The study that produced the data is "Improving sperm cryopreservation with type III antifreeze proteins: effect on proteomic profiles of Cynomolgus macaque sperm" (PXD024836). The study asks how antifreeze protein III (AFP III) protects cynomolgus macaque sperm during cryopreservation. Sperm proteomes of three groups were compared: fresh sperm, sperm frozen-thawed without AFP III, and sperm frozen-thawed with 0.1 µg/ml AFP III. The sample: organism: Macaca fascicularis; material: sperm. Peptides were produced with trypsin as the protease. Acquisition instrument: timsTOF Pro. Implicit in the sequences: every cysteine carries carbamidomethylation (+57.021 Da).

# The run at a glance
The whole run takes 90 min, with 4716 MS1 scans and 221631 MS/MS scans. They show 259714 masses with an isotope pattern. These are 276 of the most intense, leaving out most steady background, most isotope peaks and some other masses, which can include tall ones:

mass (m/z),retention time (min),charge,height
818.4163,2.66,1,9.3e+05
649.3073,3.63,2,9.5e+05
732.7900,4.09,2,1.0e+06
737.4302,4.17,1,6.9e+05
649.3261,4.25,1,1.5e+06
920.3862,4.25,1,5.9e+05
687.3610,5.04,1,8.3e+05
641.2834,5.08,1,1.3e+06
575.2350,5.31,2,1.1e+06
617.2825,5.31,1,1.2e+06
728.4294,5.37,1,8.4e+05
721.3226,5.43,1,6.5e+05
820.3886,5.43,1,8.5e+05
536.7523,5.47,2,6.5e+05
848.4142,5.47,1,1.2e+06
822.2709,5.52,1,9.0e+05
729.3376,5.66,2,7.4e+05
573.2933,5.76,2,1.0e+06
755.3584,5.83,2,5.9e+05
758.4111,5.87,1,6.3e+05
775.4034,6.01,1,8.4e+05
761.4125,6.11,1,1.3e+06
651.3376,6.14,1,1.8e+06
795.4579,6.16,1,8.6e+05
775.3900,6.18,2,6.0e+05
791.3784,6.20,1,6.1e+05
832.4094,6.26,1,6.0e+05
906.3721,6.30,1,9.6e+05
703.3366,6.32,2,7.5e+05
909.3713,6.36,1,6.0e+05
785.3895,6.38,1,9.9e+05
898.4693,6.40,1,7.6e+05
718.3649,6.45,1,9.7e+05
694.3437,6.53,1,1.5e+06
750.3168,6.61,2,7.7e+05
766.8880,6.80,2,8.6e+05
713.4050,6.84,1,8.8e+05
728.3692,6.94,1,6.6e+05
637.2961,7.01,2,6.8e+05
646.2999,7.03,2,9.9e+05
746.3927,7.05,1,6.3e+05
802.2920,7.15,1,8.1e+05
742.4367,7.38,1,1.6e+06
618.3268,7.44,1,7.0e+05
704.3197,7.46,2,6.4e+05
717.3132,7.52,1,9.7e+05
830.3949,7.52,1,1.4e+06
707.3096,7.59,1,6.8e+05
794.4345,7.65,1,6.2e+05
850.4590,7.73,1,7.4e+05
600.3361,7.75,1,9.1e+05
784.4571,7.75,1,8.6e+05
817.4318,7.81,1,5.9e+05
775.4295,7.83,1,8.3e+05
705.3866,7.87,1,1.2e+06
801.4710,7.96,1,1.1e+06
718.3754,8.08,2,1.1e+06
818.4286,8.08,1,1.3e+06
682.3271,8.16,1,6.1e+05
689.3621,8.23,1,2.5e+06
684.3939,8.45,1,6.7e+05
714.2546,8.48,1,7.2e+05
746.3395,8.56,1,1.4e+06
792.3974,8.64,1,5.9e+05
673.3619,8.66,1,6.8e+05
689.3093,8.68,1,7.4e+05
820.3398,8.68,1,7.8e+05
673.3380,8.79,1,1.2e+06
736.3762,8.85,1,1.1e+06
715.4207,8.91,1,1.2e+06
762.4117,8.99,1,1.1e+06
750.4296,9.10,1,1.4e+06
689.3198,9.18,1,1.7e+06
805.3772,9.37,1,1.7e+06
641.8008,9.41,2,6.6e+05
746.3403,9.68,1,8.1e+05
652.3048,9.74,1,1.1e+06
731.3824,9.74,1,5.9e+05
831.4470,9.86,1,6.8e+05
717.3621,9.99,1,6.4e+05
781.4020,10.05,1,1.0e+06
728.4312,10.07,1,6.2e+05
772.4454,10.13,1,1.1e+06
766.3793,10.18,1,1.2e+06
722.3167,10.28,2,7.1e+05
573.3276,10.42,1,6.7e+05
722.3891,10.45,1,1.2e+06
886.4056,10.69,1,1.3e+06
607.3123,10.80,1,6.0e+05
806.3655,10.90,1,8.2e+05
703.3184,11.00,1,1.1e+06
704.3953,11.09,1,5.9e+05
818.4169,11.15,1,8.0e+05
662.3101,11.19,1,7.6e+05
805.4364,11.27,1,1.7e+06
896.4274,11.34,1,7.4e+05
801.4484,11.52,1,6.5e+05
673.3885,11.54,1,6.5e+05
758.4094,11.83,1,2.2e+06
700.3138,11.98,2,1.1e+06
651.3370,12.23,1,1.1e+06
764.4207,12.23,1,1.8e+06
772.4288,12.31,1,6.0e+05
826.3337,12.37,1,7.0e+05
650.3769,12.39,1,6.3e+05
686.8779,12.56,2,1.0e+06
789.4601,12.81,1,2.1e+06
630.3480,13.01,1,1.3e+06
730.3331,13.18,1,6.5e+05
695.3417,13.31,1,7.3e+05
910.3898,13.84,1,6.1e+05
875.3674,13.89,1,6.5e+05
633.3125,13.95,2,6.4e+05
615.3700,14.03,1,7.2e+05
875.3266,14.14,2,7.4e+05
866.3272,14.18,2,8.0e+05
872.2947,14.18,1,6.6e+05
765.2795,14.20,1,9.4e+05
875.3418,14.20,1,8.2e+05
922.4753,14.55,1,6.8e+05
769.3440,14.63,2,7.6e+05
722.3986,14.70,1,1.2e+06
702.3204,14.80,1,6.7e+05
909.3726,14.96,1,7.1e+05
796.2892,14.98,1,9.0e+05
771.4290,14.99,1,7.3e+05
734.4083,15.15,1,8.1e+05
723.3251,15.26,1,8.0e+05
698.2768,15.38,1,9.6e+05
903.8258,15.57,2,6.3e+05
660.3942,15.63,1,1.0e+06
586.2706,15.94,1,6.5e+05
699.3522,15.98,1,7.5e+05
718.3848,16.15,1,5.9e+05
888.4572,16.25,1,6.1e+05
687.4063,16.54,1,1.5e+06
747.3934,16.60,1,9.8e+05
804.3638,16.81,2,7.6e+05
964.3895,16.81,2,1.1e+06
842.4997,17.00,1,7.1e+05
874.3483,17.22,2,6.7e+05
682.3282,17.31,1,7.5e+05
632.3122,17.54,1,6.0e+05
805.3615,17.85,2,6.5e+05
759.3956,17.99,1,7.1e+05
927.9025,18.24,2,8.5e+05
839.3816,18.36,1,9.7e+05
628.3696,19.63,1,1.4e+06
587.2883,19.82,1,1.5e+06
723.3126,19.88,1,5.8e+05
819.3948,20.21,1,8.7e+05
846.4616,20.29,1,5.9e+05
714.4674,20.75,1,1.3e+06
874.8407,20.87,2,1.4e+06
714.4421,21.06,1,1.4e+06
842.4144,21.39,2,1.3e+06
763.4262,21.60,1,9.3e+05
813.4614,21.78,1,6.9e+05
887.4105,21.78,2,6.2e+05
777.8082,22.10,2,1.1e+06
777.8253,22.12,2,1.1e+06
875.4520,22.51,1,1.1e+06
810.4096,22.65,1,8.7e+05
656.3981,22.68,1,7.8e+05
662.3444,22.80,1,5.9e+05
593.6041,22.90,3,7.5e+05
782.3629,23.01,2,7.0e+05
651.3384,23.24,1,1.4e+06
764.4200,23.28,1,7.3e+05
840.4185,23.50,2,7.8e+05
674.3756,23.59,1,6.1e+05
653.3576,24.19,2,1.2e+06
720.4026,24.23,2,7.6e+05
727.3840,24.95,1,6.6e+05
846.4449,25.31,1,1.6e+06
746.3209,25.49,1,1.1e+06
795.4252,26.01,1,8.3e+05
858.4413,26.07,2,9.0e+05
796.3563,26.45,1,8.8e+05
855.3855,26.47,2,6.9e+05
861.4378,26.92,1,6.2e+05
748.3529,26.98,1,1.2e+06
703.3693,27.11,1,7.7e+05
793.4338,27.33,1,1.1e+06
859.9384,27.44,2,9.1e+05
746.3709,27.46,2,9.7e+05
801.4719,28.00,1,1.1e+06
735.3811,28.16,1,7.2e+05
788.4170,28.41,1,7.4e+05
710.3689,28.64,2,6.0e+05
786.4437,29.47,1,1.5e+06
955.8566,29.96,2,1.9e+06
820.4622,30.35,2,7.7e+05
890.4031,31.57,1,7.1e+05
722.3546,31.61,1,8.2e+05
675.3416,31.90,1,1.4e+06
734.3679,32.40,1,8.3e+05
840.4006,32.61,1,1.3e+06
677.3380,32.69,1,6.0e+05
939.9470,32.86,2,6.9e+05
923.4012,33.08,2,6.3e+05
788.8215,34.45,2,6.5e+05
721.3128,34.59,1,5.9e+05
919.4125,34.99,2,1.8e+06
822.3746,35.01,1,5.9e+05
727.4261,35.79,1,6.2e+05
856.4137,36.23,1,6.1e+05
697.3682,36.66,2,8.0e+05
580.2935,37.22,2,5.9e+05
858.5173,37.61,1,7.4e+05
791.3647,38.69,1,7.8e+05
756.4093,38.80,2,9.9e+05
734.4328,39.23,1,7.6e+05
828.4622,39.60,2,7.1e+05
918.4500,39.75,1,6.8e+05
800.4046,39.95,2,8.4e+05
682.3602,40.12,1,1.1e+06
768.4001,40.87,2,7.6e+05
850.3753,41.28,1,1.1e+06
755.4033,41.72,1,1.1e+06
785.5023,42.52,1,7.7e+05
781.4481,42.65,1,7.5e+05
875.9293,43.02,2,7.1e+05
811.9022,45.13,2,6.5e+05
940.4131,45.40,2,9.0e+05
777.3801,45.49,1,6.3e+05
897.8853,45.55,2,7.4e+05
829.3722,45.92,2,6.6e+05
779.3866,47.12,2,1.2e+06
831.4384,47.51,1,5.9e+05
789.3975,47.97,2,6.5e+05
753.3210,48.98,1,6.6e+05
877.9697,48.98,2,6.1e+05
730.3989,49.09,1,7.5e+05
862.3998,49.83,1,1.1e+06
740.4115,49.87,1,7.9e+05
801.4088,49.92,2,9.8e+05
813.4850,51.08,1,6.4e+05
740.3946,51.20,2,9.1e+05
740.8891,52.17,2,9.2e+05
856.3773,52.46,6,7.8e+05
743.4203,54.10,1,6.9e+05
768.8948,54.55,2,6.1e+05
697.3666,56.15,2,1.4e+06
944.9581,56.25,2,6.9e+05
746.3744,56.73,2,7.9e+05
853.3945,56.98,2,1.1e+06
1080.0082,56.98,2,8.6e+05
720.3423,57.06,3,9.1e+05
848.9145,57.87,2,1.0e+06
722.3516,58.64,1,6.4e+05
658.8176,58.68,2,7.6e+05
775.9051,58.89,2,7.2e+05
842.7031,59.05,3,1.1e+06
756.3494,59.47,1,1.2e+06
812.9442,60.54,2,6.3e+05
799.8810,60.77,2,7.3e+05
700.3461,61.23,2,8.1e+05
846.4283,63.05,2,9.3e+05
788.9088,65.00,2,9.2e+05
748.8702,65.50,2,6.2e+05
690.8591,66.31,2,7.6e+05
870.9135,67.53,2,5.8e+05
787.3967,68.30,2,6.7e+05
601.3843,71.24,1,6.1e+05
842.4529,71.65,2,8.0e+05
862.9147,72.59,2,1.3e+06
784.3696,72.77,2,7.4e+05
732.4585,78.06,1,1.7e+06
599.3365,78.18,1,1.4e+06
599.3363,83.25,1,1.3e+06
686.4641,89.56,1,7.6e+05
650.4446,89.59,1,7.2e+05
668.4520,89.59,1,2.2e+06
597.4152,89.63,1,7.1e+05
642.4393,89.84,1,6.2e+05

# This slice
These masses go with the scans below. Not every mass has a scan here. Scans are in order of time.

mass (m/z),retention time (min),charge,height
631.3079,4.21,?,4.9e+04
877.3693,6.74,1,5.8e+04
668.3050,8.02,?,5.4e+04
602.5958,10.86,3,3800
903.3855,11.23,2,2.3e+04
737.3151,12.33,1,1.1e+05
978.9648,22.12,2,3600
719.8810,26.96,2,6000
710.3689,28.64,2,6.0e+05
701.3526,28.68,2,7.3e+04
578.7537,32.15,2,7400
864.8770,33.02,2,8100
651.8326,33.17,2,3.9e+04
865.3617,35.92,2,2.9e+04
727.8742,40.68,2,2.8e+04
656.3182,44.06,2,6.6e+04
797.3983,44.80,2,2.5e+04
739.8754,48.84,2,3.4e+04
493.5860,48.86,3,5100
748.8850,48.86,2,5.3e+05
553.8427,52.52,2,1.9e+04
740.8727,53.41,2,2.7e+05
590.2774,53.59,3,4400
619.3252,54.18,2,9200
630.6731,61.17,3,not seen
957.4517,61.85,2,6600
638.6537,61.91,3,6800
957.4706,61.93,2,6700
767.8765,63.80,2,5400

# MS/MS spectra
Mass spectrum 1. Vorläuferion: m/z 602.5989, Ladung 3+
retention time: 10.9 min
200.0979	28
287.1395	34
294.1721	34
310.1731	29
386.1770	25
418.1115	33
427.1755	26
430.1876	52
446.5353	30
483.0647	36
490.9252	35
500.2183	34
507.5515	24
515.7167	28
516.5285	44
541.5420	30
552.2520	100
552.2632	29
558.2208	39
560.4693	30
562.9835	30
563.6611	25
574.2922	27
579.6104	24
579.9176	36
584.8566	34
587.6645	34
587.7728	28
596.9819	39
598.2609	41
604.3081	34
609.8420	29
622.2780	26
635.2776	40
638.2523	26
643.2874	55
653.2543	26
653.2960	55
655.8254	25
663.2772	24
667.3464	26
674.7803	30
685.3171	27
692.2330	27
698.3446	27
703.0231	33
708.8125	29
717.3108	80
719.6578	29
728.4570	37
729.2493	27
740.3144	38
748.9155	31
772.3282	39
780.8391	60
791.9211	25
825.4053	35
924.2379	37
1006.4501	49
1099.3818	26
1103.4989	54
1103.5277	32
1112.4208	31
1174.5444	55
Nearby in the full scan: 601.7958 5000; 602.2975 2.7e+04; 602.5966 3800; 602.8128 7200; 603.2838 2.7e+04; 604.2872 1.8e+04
Explained peaks: {"y9++": 552.26, "y10++": 587.77, "y11-H2O++": 643.29, "y5": 667.35, "y13-NH3++": 772.33, "y13++": 780.84, "y8": 1006.45, "y9": 1103.50, "y10": 1174.54}
Match: SSAQEEAPDHSYESLR
Est. probability: 70%

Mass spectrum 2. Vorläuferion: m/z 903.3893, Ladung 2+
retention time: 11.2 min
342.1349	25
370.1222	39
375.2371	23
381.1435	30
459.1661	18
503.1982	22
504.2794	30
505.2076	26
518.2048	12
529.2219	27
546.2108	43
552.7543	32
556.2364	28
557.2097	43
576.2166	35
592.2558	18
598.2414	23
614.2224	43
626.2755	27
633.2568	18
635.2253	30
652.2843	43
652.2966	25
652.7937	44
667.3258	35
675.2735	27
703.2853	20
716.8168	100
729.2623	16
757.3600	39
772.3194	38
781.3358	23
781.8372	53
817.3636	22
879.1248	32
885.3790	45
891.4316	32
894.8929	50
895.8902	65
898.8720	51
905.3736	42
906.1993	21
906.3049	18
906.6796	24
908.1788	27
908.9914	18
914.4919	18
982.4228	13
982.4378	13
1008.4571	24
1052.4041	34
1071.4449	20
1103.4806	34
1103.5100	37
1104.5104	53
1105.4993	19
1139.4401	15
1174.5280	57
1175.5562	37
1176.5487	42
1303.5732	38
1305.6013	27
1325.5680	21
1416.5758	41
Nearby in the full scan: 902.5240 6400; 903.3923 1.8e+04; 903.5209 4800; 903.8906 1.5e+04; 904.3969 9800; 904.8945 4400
Explained peaks: {"y3": 375.24, "y4": 504.28, "b10-NH3++": 518.20, "y11++": 652.30, "b7": 703.29, "y12++": 716.82, "y7": 891.43, "prec-NH3++": 894.89, "y9": 1103.51, "b11": 1139.44, "y10": 1174.53, "y11": 1303.57}
Match: SSAQEEAPDHSYESLR
Est. probability: 99%

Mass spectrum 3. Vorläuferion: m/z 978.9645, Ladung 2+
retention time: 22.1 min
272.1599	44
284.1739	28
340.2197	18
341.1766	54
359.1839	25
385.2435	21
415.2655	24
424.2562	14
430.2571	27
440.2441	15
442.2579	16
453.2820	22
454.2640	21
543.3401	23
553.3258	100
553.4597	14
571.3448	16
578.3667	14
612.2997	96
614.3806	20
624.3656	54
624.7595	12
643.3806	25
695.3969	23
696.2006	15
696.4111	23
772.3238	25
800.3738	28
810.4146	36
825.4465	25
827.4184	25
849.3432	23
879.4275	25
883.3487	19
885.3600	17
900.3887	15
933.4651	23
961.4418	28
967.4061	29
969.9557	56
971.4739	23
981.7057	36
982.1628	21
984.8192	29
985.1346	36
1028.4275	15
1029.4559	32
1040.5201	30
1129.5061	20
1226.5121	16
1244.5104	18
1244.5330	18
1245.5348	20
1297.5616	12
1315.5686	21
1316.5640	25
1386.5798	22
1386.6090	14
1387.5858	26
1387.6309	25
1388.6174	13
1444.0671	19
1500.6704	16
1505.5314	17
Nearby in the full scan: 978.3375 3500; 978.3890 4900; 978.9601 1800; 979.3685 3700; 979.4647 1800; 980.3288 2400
Explained peaks: {"b3": 272.16, "y2": 284.17, "b4-H2O": 341.18, "b5-H2O": 440.24, "b6": 571.34, "b7-H2O": 624.37, "y8": 900.39, "b11-NH3": 1040.52, "y10": 1129.51, "y11-H2O": 1226.51, "y11": 1244.53, "y11 isotope": 1245.53, "y12-H2O": 1297.56, "y12": 1315.57, "y12 isotope": 1316.56, "y13": 1386.61, "b15-NH3": 1500.67}
Match: TVASVLAADTQQCGDGVHK
Est. probability: 90%

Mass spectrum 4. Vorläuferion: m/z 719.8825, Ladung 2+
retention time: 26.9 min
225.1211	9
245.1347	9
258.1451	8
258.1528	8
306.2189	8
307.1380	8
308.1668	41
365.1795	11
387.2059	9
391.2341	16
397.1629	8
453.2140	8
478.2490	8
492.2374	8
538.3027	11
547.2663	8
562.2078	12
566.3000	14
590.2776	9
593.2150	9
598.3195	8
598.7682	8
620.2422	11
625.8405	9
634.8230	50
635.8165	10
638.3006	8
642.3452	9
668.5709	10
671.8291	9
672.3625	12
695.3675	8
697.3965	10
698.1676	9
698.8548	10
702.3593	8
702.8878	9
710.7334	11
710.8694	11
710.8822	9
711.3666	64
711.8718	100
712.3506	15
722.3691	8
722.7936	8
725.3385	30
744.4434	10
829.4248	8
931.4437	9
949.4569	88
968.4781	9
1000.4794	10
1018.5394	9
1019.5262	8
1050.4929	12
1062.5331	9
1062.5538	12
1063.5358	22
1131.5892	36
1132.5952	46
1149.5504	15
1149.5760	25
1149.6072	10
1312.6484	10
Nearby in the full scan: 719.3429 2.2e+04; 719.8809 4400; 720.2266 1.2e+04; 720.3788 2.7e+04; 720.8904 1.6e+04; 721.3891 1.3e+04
Explained peaks: {"y2-NH3": 258.15, "b3": 308.17, "b4-H2O": 387.21, "y4-NH3": 492.24, "y10++": 566.30, "y11++": 634.82, "y5": 638.30, "prec-H2O++": 710.88, "prec-NH3++": 711.37, "prec-NH3++ isotope": 711.87, "y6": 725.34, "y10": 1131.59, "y10 isotope": 1132.60}
Match: GIHPT[-18.0106]IISESFQK
Est. probability: 35%

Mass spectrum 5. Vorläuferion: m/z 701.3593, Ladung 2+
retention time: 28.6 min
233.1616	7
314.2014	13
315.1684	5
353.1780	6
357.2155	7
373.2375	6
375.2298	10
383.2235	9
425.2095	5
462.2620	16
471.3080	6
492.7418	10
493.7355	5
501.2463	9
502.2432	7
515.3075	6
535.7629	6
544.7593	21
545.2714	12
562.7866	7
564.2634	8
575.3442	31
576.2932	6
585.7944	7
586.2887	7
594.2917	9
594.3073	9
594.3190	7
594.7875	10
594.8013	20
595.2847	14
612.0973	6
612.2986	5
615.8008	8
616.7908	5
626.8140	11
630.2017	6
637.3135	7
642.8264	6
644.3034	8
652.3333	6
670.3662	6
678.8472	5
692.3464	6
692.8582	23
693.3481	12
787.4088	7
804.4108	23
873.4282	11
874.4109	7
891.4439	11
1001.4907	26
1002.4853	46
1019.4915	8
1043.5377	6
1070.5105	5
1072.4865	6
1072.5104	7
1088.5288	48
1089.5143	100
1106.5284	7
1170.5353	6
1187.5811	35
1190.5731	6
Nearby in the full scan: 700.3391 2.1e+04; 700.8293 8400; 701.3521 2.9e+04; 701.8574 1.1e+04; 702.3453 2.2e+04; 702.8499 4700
Explained peaks: {"b3": 314.20, "y3-H2O": 357.22, "y3": 375.23, "b4": 383.22, "y4": 462.26, "y9-H2O++": 501.25, "y10-H2O++": 535.76, "y10++": 544.76, "y5": 575.34, "y11-NH3++": 585.79, "y11++": 594.31, "prec-H2O++": 692.35, "prec-NH3++": 692.86, "y7": 804.41, "y8-H2O": 873.43, "y8-NH3": 874.41, "y8": 891.44, "y9-H2O": 1001.49, "y9-NH3": 1002.49, "y9": 1019.49, "y10-H2O": 1070.51, "y10": 1088.53, "y11": 1187.58}
Match: TLVS[-18.0106]QSNDLSSLR
Est. probability: 80%
Competing matches: TLVSQS[-18.0106]NDLSSLR [10%]
The fragments leave the site open.

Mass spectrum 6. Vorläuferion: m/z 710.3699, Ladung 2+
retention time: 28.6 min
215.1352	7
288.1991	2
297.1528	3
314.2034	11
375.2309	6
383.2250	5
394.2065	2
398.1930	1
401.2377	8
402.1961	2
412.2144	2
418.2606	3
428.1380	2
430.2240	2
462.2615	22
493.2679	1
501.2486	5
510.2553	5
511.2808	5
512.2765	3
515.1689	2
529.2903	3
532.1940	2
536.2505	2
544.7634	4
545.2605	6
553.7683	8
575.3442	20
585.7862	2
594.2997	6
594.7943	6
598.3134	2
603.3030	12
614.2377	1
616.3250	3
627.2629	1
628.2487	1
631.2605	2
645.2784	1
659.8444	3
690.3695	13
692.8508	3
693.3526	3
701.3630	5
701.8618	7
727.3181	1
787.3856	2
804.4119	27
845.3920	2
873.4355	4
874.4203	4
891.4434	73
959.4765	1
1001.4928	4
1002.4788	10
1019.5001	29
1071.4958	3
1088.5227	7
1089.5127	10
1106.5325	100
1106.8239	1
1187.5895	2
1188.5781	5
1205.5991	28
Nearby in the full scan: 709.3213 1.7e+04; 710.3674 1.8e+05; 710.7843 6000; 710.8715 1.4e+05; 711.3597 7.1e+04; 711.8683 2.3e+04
Explained peaks: {"b2": 215.14, "y2": 288.20, "b3": 314.20, "y3": 375.23, "b4-H2O": 383.23, "b4": 401.24, "int(VSQS)": 402.20, "y4": 462.26, "y9-H2O++": 501.25, "y9++": 510.26, "b5-H2O": 511.28, "b5": 529.29, "y10-H2O++": 544.76, "y10-NH3++": 545.26, "y10++": 553.77, "y5": 575.34, "y11-H2O++": 594.30, "y11-NH3++": 594.79, "b6-H2O": 598.31, "y11++": 603.30, "b6": 616.33, "y12++": 659.84, "y6": 690.37, "prec-H2O++": 701.36, "prec-H2O++ isotope": 701.86, "y7-NH3": 787.39, "y7": 804.41, "b8": 845.39, "y8-H2O": 873.44, "y8-NH3": 874.42, "y8": 891.44, "y9-H2O": 1001.49, "y9-NH3": 1002.48, "y9": 1019.50, "y10-H2O": 1088.52, "y10-NH3": 1089.51, "y10": 1106.53, "y11-H2O": 1187.59, "y11-NH3": 1188.58, "y11": 1205.60}
Match: TLVSQSNDLSSLR
Est. probability: 99%

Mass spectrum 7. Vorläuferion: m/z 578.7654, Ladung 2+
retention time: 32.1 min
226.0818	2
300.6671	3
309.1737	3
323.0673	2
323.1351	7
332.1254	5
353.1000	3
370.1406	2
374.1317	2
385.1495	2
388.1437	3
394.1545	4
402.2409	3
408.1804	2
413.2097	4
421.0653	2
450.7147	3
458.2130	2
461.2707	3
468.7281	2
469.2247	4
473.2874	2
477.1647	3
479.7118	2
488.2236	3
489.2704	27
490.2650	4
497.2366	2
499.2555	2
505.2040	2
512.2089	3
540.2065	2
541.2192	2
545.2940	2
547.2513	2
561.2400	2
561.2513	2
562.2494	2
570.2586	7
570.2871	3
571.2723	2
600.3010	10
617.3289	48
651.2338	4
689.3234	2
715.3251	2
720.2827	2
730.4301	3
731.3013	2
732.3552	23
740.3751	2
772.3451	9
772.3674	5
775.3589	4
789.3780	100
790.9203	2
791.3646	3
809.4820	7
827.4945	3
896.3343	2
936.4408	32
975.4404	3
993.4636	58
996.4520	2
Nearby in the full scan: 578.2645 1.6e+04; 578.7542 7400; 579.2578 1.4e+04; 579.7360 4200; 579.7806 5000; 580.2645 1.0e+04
Explained peaks: {"y5++": 309.17, "int(GDQS)": 388.14, "y3": 402.24, "y8++": 468.73, "y9-H2O++": 488.22, "y4": 489.27, "y9++": 497.24, "a5": 512.21, "b5": 540.21, "prec-NH3++": 570.26, "y5-NH3": 600.30, "y5": 617.33, "b6-NH3": 651.23, "y6-NH3": 715.33, "y6": 732.36, "y7-NH3": 772.35, "y7": 789.38, "y8": 936.44, "y9-H2O": 975.44, "y9": 993.46}
Match: YGFGDQSNLR
Est. probability: 99%

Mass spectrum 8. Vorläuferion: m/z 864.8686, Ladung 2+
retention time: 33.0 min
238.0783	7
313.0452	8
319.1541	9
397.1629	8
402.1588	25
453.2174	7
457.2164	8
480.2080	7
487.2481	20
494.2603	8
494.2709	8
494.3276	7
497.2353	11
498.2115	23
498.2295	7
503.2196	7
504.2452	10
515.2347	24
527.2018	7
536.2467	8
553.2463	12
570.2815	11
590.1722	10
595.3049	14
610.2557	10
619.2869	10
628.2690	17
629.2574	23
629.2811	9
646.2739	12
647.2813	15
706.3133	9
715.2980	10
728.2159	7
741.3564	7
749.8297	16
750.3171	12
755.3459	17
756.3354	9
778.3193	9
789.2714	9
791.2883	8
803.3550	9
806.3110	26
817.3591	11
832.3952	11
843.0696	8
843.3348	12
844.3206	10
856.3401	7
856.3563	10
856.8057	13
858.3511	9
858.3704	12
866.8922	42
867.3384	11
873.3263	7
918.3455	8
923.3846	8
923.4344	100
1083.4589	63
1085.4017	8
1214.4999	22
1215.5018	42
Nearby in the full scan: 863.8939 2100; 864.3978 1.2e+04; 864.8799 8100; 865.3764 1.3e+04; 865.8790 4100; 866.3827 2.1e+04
Explained peaks: {"b4": 402.16, "y8-H2O++": 453.22, "a5": 487.25, "y4": 494.27, "b5-H2O": 497.24, "b5-NH3": 498.21, "b5": 515.23, "b6-H2O": 628.27, "b6-NH3": 629.26, "b6": 646.27, "y13++": 749.83, "y6": 755.35, "a7": 778.32, "b7": 806.31, "prec-NH3++": 856.36, "y8": 923.43, "y9": 1083.46, "y10": 1214.50}
Match: TENGLMCPACTATFR
Est. probability: 99%

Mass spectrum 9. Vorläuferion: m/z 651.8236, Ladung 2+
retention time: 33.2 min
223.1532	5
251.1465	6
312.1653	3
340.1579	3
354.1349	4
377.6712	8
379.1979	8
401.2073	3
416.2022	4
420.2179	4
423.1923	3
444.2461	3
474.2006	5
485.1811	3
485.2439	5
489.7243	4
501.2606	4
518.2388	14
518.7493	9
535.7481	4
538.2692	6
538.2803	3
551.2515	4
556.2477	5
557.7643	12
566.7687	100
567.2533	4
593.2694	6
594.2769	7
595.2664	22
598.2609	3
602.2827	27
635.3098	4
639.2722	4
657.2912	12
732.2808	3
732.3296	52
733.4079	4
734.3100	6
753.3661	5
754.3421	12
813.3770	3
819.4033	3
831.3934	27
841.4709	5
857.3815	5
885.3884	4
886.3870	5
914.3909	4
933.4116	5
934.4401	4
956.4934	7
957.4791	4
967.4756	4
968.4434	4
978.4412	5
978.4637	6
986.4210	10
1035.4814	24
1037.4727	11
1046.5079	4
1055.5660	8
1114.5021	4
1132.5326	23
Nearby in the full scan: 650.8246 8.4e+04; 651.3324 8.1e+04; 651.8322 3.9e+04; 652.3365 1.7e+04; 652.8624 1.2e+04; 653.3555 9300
Explained peaks: {"int(HTD)": 354.13, "y3": 379.20, "y7++": 416.20, "int(FVHT)": 485.24, "y8++": 489.72, "y9++": 518.24, "int(PGFVH)": 538.27, "y10-H2O++": 557.76, "y10++": 566.77, "y5": 595.27, "y11++": 602.28, "y6": 732.33, "y7-H2O": 813.38, "y7": 831.39, "y8": 978.46, "y9": 1035.48, "b10-H2O": 1037.47, "y10-H2O": 1114.50, "y10": 1132.53}
Match: VAPGFVHTDMTK
Est. probability: 99%

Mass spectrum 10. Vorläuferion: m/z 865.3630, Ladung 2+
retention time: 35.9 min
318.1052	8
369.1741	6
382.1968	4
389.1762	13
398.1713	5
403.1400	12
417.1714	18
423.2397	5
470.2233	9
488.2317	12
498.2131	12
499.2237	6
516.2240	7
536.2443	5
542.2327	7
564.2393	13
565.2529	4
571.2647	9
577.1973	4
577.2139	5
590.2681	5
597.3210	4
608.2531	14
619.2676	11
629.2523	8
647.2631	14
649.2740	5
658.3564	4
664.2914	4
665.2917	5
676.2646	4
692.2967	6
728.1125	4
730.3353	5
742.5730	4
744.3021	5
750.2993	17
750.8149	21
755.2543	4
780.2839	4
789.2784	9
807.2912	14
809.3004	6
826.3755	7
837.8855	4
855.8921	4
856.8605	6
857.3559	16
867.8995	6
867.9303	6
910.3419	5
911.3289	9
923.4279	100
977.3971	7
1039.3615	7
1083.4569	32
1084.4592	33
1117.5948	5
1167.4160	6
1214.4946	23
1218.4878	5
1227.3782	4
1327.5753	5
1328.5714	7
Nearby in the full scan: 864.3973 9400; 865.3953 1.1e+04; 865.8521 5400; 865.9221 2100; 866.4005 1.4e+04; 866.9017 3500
Relative to scan 8, this peptide measures about 0.99 Da heavier. The peaks in common include that scan's y8, y9 and y10. Shifted by that mass: that scan's b4 to 403.14, b5 to 516.22, b6 to 647.26, b7 to 807.29.
Explained peaks: {"b4": 403.14, "int(N[+0.9840]GLM)": 417.17, "a5": 488.23, "b5-H2O": 498.21, "b5": 516.22, "y9++": 542.23, "a6": 619.27, "b6-H2O": 629.25, "b6": 647.26, "y11++": 664.29, "b7-H2O": 789.28, "b7": 807.29, "y7": 826.38, "y8": 923.43, "y9": 1083.46, "y9 isotope": 1084.46, "y10": 1214.49, "y11": 1327.58, "y11 isotope": 1328.57}
Match: TEN[+0.9840]GLMCPACTATFR
Est. probability: 85%

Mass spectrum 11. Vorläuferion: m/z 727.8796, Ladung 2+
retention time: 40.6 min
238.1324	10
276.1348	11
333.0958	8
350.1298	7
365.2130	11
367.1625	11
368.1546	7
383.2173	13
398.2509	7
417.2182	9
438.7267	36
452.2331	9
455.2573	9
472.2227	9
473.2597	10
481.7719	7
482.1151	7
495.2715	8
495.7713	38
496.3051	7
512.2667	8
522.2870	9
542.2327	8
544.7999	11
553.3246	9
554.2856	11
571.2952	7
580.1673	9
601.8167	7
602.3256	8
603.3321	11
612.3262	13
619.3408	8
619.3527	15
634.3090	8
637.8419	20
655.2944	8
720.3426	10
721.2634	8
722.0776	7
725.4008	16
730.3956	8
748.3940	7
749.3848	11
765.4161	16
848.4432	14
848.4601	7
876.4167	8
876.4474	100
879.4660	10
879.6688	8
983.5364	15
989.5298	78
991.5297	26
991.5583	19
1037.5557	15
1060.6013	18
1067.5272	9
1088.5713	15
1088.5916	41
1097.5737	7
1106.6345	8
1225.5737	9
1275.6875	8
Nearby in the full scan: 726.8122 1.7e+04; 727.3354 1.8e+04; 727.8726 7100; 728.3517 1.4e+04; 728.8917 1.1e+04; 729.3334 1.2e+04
Explained peaks: {"y3-NH3": 350.13, "y3": 367.16, "b8++": 438.73, "int(QLVN)": 455.26, "b9++": 495.27, "int(PALTE)": 512.27, "b10++": 544.80, "b11++": 601.82, "b6": 619.35, "b7-H2O": 730.40, "b7": 748.39, "b8": 876.45, "b9": 989.53, "a10": 1060.60, "b10": 1088.59}
Match: VHPALTEQLVNAY
Est. probability: 60%

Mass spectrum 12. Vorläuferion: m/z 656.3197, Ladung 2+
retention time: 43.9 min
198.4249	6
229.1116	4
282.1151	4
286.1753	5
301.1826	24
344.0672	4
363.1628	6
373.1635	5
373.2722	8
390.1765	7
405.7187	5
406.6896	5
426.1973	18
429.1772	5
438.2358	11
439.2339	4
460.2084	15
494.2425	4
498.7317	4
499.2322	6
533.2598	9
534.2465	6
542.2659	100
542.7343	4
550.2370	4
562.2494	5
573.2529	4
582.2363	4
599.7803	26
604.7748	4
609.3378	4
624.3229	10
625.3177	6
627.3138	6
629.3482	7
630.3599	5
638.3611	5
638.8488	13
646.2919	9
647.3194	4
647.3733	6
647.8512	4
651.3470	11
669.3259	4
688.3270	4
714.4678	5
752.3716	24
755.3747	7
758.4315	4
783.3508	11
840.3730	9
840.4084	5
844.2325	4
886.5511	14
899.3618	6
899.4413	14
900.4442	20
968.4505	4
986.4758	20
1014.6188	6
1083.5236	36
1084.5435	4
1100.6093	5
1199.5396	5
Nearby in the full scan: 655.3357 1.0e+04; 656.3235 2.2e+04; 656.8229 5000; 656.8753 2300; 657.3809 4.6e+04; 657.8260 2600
Explained peaks: {"b2": 229.11, "y3": 301.18, "int(SFQ)": 363.16, "y4": 438.24, "y9-H2O++": 533.26, "y9++": 542.27, "y10++": 599.78, "y5": 624.32, "int(PSFQW)": 646.29, "prec-H2O++": 647.32, "b6": 688.33, "y6": 752.37, "int(PSFQWH)": 783.35, "y7": 899.44, "y8-H2O": 968.45, "y8": 986.48, "y9": 1083.52}
Match: IDPSFQWHGPK
Est. probability: 99%

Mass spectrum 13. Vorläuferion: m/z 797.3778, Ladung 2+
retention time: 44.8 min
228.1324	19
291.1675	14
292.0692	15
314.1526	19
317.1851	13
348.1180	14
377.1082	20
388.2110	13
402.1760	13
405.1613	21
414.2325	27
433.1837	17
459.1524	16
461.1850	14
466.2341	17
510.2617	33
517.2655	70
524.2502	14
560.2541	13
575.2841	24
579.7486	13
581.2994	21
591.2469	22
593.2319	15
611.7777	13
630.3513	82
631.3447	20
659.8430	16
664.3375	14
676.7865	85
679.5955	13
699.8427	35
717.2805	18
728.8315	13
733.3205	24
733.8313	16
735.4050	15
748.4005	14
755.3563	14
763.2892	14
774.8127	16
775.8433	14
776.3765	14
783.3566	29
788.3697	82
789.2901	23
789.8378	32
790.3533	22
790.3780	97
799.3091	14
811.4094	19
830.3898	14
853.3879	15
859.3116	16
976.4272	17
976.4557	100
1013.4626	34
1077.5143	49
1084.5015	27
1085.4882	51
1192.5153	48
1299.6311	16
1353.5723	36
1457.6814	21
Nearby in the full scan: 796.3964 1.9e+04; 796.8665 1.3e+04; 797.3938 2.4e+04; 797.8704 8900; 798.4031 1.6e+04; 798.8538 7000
Explained peaks: {"b5": 510.26, "b6": 581.30, "y5": 664.34, "b8": 783.36, "prec-H2O++": 788.37, "y6": 811.41, "y8": 1013.46, "y9": 1084.50}
Match: HGTTLASDFNDFIR
Est. probability: 55%

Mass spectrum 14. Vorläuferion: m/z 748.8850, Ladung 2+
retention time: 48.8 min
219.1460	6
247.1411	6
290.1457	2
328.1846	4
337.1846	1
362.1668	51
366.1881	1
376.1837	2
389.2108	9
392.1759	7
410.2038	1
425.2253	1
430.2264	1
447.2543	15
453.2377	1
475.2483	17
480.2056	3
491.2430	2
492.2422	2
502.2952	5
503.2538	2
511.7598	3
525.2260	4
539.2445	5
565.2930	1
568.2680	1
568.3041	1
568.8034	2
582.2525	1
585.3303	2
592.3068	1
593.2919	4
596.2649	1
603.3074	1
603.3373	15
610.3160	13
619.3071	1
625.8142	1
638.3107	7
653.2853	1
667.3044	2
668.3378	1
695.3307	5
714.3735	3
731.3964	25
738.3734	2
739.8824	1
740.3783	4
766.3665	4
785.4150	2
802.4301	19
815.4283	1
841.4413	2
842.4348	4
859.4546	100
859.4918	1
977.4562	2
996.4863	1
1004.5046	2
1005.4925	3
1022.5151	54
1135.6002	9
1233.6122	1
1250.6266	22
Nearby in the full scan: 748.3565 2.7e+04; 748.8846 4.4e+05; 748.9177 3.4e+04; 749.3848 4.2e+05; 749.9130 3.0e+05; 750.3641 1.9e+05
Explained peaks: {"a2": 219.15, "b2": 247.14, "y2": 290.15, "int(VDL)": 328.18, "b3": 362.17, "y3": 389.21, "int(DLY)": 392.18, "y8++": 430.23, "a4": 447.25, "b4": 475.25, "int(VDLY)": 491.24, "y4": 502.30, "y9-NH3++": 503.25, "y9++": 511.76, "y10++": 568.30, "y10++ isotope": 568.80, "y5-H2O": 585.33, "y5": 603.34, "a5": 610.32, "y11++": 625.81, "b5": 638.31, "b6": 695.33, "y6-NH3": 714.37, "y6": 731.40, "a7": 738.37, "prec-H2O++": 739.88, "prec-NH3++": 740.38, "b7": 766.37, "y7-NH3": 785.42, "y7": 802.43, "y8-H2O": 841.44, "y8-NH3": 842.43, "y8": 859.45, "b9-H2O": 977.46, "y9-H2O": 1004.50, "y9-NH3": 1005.49, "y9": 1022.52, "y10": 1135.60, "y11-NH3": 1233.61, "y11": 1250.63}
Match: FVDLYGAQTIVDR
Est. probability: 99%

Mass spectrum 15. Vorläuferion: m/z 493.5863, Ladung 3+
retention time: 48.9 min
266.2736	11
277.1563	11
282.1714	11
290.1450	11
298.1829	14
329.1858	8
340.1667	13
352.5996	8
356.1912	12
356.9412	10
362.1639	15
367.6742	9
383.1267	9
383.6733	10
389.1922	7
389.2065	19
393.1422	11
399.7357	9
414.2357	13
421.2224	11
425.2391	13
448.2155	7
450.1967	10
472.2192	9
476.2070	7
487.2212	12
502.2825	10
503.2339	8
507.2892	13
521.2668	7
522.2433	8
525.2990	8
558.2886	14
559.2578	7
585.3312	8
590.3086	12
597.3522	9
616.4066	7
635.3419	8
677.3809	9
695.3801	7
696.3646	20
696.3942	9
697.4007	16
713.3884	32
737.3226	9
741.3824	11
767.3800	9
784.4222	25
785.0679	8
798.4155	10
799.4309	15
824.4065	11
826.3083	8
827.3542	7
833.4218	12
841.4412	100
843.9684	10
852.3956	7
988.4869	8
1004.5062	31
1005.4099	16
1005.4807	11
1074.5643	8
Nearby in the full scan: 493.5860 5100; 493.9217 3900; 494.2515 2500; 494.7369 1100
Against scan 14, this peptide measures about 18.02 Da lighter. The peaks in common include that scan's b3, y2 and y3. Shifted by that mass, divided by the ion's charge: scan 14's y5 to 585.33, y6 to 713.39, y7 to 784.42, y8 to 841.44, y8++ to 421.22.
Explained peaks: {"y2": 290.15, "b3": 362.16, "y3": 389.21, "y8++": 421.22, "y5": 585.33, "y6-H2O": 695.38, "y6-NH3": 696.36, "y6": 713.39, "y7": 784.42, "y8-NH3": 824.41, "y8": 841.44, "y9": 1004.51}
Match: FVDLYGAQT[-18.0106]IVDR
Est. probability: 85%

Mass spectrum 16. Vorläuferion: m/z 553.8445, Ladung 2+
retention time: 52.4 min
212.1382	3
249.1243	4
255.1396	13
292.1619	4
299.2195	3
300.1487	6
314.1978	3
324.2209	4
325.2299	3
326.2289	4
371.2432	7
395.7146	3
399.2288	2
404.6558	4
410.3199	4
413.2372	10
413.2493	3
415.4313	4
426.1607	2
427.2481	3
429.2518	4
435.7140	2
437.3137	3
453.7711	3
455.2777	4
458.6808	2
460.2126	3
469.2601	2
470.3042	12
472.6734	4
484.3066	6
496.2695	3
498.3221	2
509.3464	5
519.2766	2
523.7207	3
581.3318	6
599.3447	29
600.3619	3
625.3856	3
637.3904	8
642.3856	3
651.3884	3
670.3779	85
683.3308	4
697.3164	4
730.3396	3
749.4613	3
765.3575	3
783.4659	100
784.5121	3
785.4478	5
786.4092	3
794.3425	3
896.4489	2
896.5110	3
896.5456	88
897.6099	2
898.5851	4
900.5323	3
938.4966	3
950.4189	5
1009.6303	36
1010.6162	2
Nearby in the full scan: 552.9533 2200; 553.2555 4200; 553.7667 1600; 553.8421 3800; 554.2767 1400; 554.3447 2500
Explained peaks: {"y2-NH3": 255.14, "b3": 324.22, "y3": 371.24, "int(LAEV)": 413.24, "int(ILAE)": 427.25, "b4": 437.31, "y4": 470.30, "y5-H2O": 581.33, "y5": 599.34, "b6": 637.39, "y6": 670.38, "y7": 783.47, "y8": 896.55, "y9": 1009.63}
Match: PLILAEVVPR
Est. probability: 99%

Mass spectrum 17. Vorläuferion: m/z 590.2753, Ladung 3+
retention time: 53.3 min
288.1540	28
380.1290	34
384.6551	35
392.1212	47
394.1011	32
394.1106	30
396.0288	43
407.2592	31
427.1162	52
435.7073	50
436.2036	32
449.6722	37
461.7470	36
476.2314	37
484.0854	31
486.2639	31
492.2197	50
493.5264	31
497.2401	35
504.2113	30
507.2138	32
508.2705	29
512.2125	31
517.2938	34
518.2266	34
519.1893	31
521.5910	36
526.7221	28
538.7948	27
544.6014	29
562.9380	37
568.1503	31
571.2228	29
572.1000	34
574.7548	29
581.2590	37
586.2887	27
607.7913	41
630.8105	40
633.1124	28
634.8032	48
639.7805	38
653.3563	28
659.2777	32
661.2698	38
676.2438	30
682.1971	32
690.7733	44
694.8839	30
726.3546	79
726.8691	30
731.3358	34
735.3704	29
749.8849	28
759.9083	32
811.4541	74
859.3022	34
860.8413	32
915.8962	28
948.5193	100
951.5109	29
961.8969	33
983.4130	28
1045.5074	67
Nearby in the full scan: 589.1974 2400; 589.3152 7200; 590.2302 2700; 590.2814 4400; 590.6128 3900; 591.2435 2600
Explained peaks: no ion series assigned
Match: not identified

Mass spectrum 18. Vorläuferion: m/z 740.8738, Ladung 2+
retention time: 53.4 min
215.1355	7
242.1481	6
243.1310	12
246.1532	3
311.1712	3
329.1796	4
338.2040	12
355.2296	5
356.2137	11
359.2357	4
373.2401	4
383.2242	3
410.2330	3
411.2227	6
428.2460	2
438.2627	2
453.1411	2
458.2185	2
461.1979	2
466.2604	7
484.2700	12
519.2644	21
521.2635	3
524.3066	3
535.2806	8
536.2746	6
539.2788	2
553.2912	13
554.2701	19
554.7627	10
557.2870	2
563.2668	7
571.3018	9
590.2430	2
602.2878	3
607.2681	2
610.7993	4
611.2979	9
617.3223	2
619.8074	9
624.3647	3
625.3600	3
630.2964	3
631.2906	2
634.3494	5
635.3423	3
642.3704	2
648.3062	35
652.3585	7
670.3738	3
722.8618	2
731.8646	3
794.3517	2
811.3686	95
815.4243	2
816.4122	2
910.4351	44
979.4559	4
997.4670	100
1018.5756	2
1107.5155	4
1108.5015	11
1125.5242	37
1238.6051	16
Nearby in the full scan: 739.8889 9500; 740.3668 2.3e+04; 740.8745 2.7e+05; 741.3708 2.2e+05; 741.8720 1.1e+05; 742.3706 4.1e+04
Explained peaks: {"a2": 215.14, "int(LQ)": 242.15, "b2": 243.13, "y2": 246.15, "int(LQS)": 329.18, "b3-H2O": 338.20, "int(ILQ)": 355.23, "b3": 356.21, "y3": 359.24, "int(LQSV)": 428.25, "int(YEC)": 453.14, "b4-H2O": 466.26, "b4": 484.27, "y4": 519.26, "b5-H2O": 553.29, "b5-NH3": 554.27, "y9++": 563.27, "b5": 571.30, "y10-H2O++": 610.80, "y10-NH3++": 611.30, "y10++": 619.81, "y5-H2O": 630.30, "a6": 642.37, "y5": 648.31, "b6-H2O": 652.36, "b6": 670.37, "prec-H2O++": 731.86, "y6": 811.37, "b7-H2O": 815.42, "b7-NH3": 816.41, "y7": 910.44, "y8-H2O": 979.46, "y8": 997.47, "y9-H2O": 1107.52, "y9-NH3": 1108.50, "y9": 1125.52, "y10": 1238.61}
Match: EILQSVYECIAR
Est. probability: 99%

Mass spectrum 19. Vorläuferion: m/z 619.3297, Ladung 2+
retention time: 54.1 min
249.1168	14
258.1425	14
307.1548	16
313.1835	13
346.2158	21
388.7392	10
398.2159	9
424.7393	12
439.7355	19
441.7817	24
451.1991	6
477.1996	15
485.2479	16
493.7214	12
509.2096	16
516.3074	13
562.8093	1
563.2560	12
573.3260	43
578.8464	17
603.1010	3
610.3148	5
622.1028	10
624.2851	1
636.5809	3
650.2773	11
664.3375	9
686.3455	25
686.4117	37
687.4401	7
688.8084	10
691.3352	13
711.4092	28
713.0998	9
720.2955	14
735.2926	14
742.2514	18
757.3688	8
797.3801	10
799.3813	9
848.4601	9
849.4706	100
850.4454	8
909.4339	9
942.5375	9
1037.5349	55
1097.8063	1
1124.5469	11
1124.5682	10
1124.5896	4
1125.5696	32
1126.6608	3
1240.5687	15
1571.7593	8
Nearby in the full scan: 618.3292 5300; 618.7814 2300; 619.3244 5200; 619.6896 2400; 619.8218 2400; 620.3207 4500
Explained peaks: {"b3": 258.14, "y4": 516.31, "y5": 573.33, "prec-H2O++": 610.31, "y6": 686.41, "y7": 849.47, "y9": 1037.53, "y10": 1124.57}
Match: ISGMYLGEIVR
Est. probability: 99%

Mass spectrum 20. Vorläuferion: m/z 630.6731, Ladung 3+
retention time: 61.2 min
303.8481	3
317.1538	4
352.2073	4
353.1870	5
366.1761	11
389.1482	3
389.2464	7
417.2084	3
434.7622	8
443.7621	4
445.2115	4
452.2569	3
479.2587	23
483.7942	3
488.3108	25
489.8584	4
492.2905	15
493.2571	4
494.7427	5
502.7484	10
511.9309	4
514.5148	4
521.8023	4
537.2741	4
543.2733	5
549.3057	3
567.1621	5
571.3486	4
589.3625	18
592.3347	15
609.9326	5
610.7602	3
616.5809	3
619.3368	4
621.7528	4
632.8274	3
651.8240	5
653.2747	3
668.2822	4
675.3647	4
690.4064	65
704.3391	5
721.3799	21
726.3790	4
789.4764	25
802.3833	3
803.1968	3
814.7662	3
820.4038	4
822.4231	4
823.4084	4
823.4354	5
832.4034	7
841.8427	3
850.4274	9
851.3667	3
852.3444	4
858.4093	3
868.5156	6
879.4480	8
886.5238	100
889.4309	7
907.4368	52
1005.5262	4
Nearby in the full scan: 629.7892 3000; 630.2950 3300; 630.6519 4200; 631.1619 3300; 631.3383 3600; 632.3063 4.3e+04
Explained peaks: {"b3": 366.18, "y3": 389.25, "y8-H2O++": 434.76, "y8++": 443.76, "b8-H2O++": 445.21, "b4": 479.26, "y4": 488.31, "y9++": 492.29, "b9++": 502.75, "y5-H2O": 571.35, "y5": 589.36, "b5": 592.33, "y6": 690.41, "b6": 721.38, "y7": 789.48, "a7": 822.42, "b7-H2O": 832.40, "b7": 850.43, "y8-H2O": 868.52, "a8": 879.45, "y8": 886.52, "b8-H2O": 889.43, "b8": 907.44}
Match: DLHLLEEGPPVTTVLTR
Est. probability: 99%

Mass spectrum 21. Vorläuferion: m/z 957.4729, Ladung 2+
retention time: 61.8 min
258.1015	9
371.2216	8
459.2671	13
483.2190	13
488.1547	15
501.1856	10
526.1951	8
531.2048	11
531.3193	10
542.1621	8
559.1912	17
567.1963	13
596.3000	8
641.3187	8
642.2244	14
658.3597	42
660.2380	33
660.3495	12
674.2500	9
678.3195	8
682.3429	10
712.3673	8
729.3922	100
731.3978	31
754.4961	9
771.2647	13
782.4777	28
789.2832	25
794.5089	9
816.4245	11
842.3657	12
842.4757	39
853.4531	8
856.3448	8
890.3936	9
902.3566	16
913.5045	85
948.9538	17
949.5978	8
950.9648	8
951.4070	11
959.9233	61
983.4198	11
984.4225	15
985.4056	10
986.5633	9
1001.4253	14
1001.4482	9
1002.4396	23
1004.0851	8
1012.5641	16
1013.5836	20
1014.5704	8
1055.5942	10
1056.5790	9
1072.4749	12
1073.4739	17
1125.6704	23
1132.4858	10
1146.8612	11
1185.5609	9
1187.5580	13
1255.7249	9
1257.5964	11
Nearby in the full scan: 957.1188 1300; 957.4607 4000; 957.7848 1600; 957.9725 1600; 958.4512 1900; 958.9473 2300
Explained peaks: {"y4": 459.27, "b4": 488.15, "b5-NH3": 542.16, "b5": 559.19, "y6-NH3": 641.32, "b6-H2O": 642.22, "y6": 658.36, "b6": 660.24, "y7-NH3": 712.37, "y7": 729.39, "b7-H2O": 771.26, "b7": 789.28, "y8": 842.48, "b8": 902.36, "y9": 913.50, "prec-NH3++": 948.95, "b9-H2O": 983.42, "b9-NH3": 984.42, "b9": 1001.45, "y10": 1012.56, "b10": 1072.47, "y11": 1125.67, "b11": 1185.56}
Match: NEEDATELVALAQAVNAR
Est. probability: 99%

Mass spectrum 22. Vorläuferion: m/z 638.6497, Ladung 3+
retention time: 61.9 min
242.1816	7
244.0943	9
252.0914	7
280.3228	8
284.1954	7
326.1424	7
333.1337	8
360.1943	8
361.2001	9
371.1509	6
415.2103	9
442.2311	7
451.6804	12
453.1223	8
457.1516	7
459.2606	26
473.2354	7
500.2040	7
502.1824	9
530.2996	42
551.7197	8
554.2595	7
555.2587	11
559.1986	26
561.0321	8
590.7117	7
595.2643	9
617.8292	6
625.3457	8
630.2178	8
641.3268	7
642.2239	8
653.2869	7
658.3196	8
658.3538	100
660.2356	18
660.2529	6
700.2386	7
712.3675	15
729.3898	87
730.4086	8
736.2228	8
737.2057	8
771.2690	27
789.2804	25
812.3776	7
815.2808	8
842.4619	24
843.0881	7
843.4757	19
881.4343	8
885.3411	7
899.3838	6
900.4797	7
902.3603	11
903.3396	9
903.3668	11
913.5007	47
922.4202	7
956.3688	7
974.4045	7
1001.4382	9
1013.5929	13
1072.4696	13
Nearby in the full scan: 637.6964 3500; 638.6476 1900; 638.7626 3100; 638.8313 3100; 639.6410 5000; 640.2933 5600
The same neutral mass as scan 21, in a different charge state and at about the same time. Shared peaks include that scan's b8, b9, b10, y4, y6, y7, y8 and y9.
Explained peaks: {"b2": 244.09, "int(LVA)": 284.20, "y3": 360.19, "y4-NH3": 442.23, "y4": 459.26, "y5": 530.30, "b5": 559.20, "y6-NH3": 641.33, "b6-H2O": 642.22, "y6": 658.35, "b6": 660.25, "y7-NH3": 712.37, "y7": 729.39, "b7-H2O": 771.27, "b7": 789.28, "y8": 842.46, "b8-NH3": 885.34, "b8": 902.36, "b8 isotope": 903.37, "y9": 913.50, "b9": 1001.44, "b10": 1072.47}
Match: NEEDATELVALAQAVNAR
Est. probability: 99%

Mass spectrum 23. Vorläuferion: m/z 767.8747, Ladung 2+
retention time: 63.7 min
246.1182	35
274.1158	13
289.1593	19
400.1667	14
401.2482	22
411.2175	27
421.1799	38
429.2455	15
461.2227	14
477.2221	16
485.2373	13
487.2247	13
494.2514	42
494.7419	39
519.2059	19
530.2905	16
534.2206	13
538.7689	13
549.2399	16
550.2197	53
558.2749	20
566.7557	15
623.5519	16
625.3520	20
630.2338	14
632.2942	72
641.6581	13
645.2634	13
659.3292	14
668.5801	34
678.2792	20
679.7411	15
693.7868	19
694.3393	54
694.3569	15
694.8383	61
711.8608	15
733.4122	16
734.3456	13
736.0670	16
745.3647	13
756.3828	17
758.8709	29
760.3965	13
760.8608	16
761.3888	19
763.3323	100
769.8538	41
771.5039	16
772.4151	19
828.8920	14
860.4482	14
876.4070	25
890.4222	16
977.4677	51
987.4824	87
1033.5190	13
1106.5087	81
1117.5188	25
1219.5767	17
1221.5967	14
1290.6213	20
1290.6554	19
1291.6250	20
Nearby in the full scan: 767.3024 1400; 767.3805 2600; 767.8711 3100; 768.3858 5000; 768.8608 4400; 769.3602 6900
Explained peaks: {"y2": 289.16, "a4": 401.25, "int(PALE)": 411.22, "b4": 429.25, "y4": 519.21, "int(PALETL)": 625.35, "y5": 632.29, "b6": 659.33, "y12++": 694.34, "y12++ isotope": 694.84, "prec-H2O++": 758.87, "y6": 763.33, "b7": 772.42, "y7": 876.41, "y8": 977.47, "y9": 1106.51, "y10": 1219.58, "y11": 1290.62, "y11 isotope": 1291.63}
Match: FPALETLMLDDNR
Est. probability: 99%
Likely interfering peptide: SWFEPLVEDMQR/2 at m/z 768.86, with b2 274.12, b3 421.18, y4 549.24, b4 550.22, y5 678.28, y8 987.48

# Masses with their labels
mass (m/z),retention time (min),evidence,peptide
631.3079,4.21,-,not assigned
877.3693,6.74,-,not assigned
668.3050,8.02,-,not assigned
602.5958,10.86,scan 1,SSAQEEAPDHSYESLR (uncertain)
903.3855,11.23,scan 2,SSAQEEAPDHSYESLR
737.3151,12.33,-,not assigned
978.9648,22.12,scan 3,TVASVLAADTQQCGDGVHK
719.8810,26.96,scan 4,GIHPT[-18.0106]IISESFQK (only a guess)
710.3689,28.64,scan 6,TLVSQSNDLSSLR
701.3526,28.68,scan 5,TLVS[-18.0106]QSNDLSSLR (site uncertain)
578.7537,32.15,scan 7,YGFGDQSNLR
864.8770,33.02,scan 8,TENGLMCPACTATFR
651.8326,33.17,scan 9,VAPGFVHTDMTK
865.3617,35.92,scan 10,TEN[+0.9840]GLMCPACTATFR
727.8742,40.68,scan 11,VHPALTEQLVNAY (uncertain)
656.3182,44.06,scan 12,IDPSFQWHGPK
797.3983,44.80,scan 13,HGTTLASDFNDFIR (uncertain)
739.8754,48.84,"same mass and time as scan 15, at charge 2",FVDLYGAQT[-18.0106]IVDR
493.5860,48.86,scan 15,FVDLYGAQT[-18.0106]IVDR
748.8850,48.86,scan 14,FVDLYGAQTIVDR
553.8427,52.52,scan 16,PLILAEVVPR
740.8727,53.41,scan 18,EILQSVYECIAR
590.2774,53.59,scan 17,not assigned
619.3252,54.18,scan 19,ISGMYLGEIVR
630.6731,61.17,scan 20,DLHLLEEGPPVTTVLTR
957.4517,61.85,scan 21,NEEDATELVALAQAVNAR
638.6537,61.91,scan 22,NEEDATELVALAQAVNAR
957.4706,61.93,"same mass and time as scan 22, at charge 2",NEEDATELVALAQAVNAR
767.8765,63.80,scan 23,FPALETLMLDDNR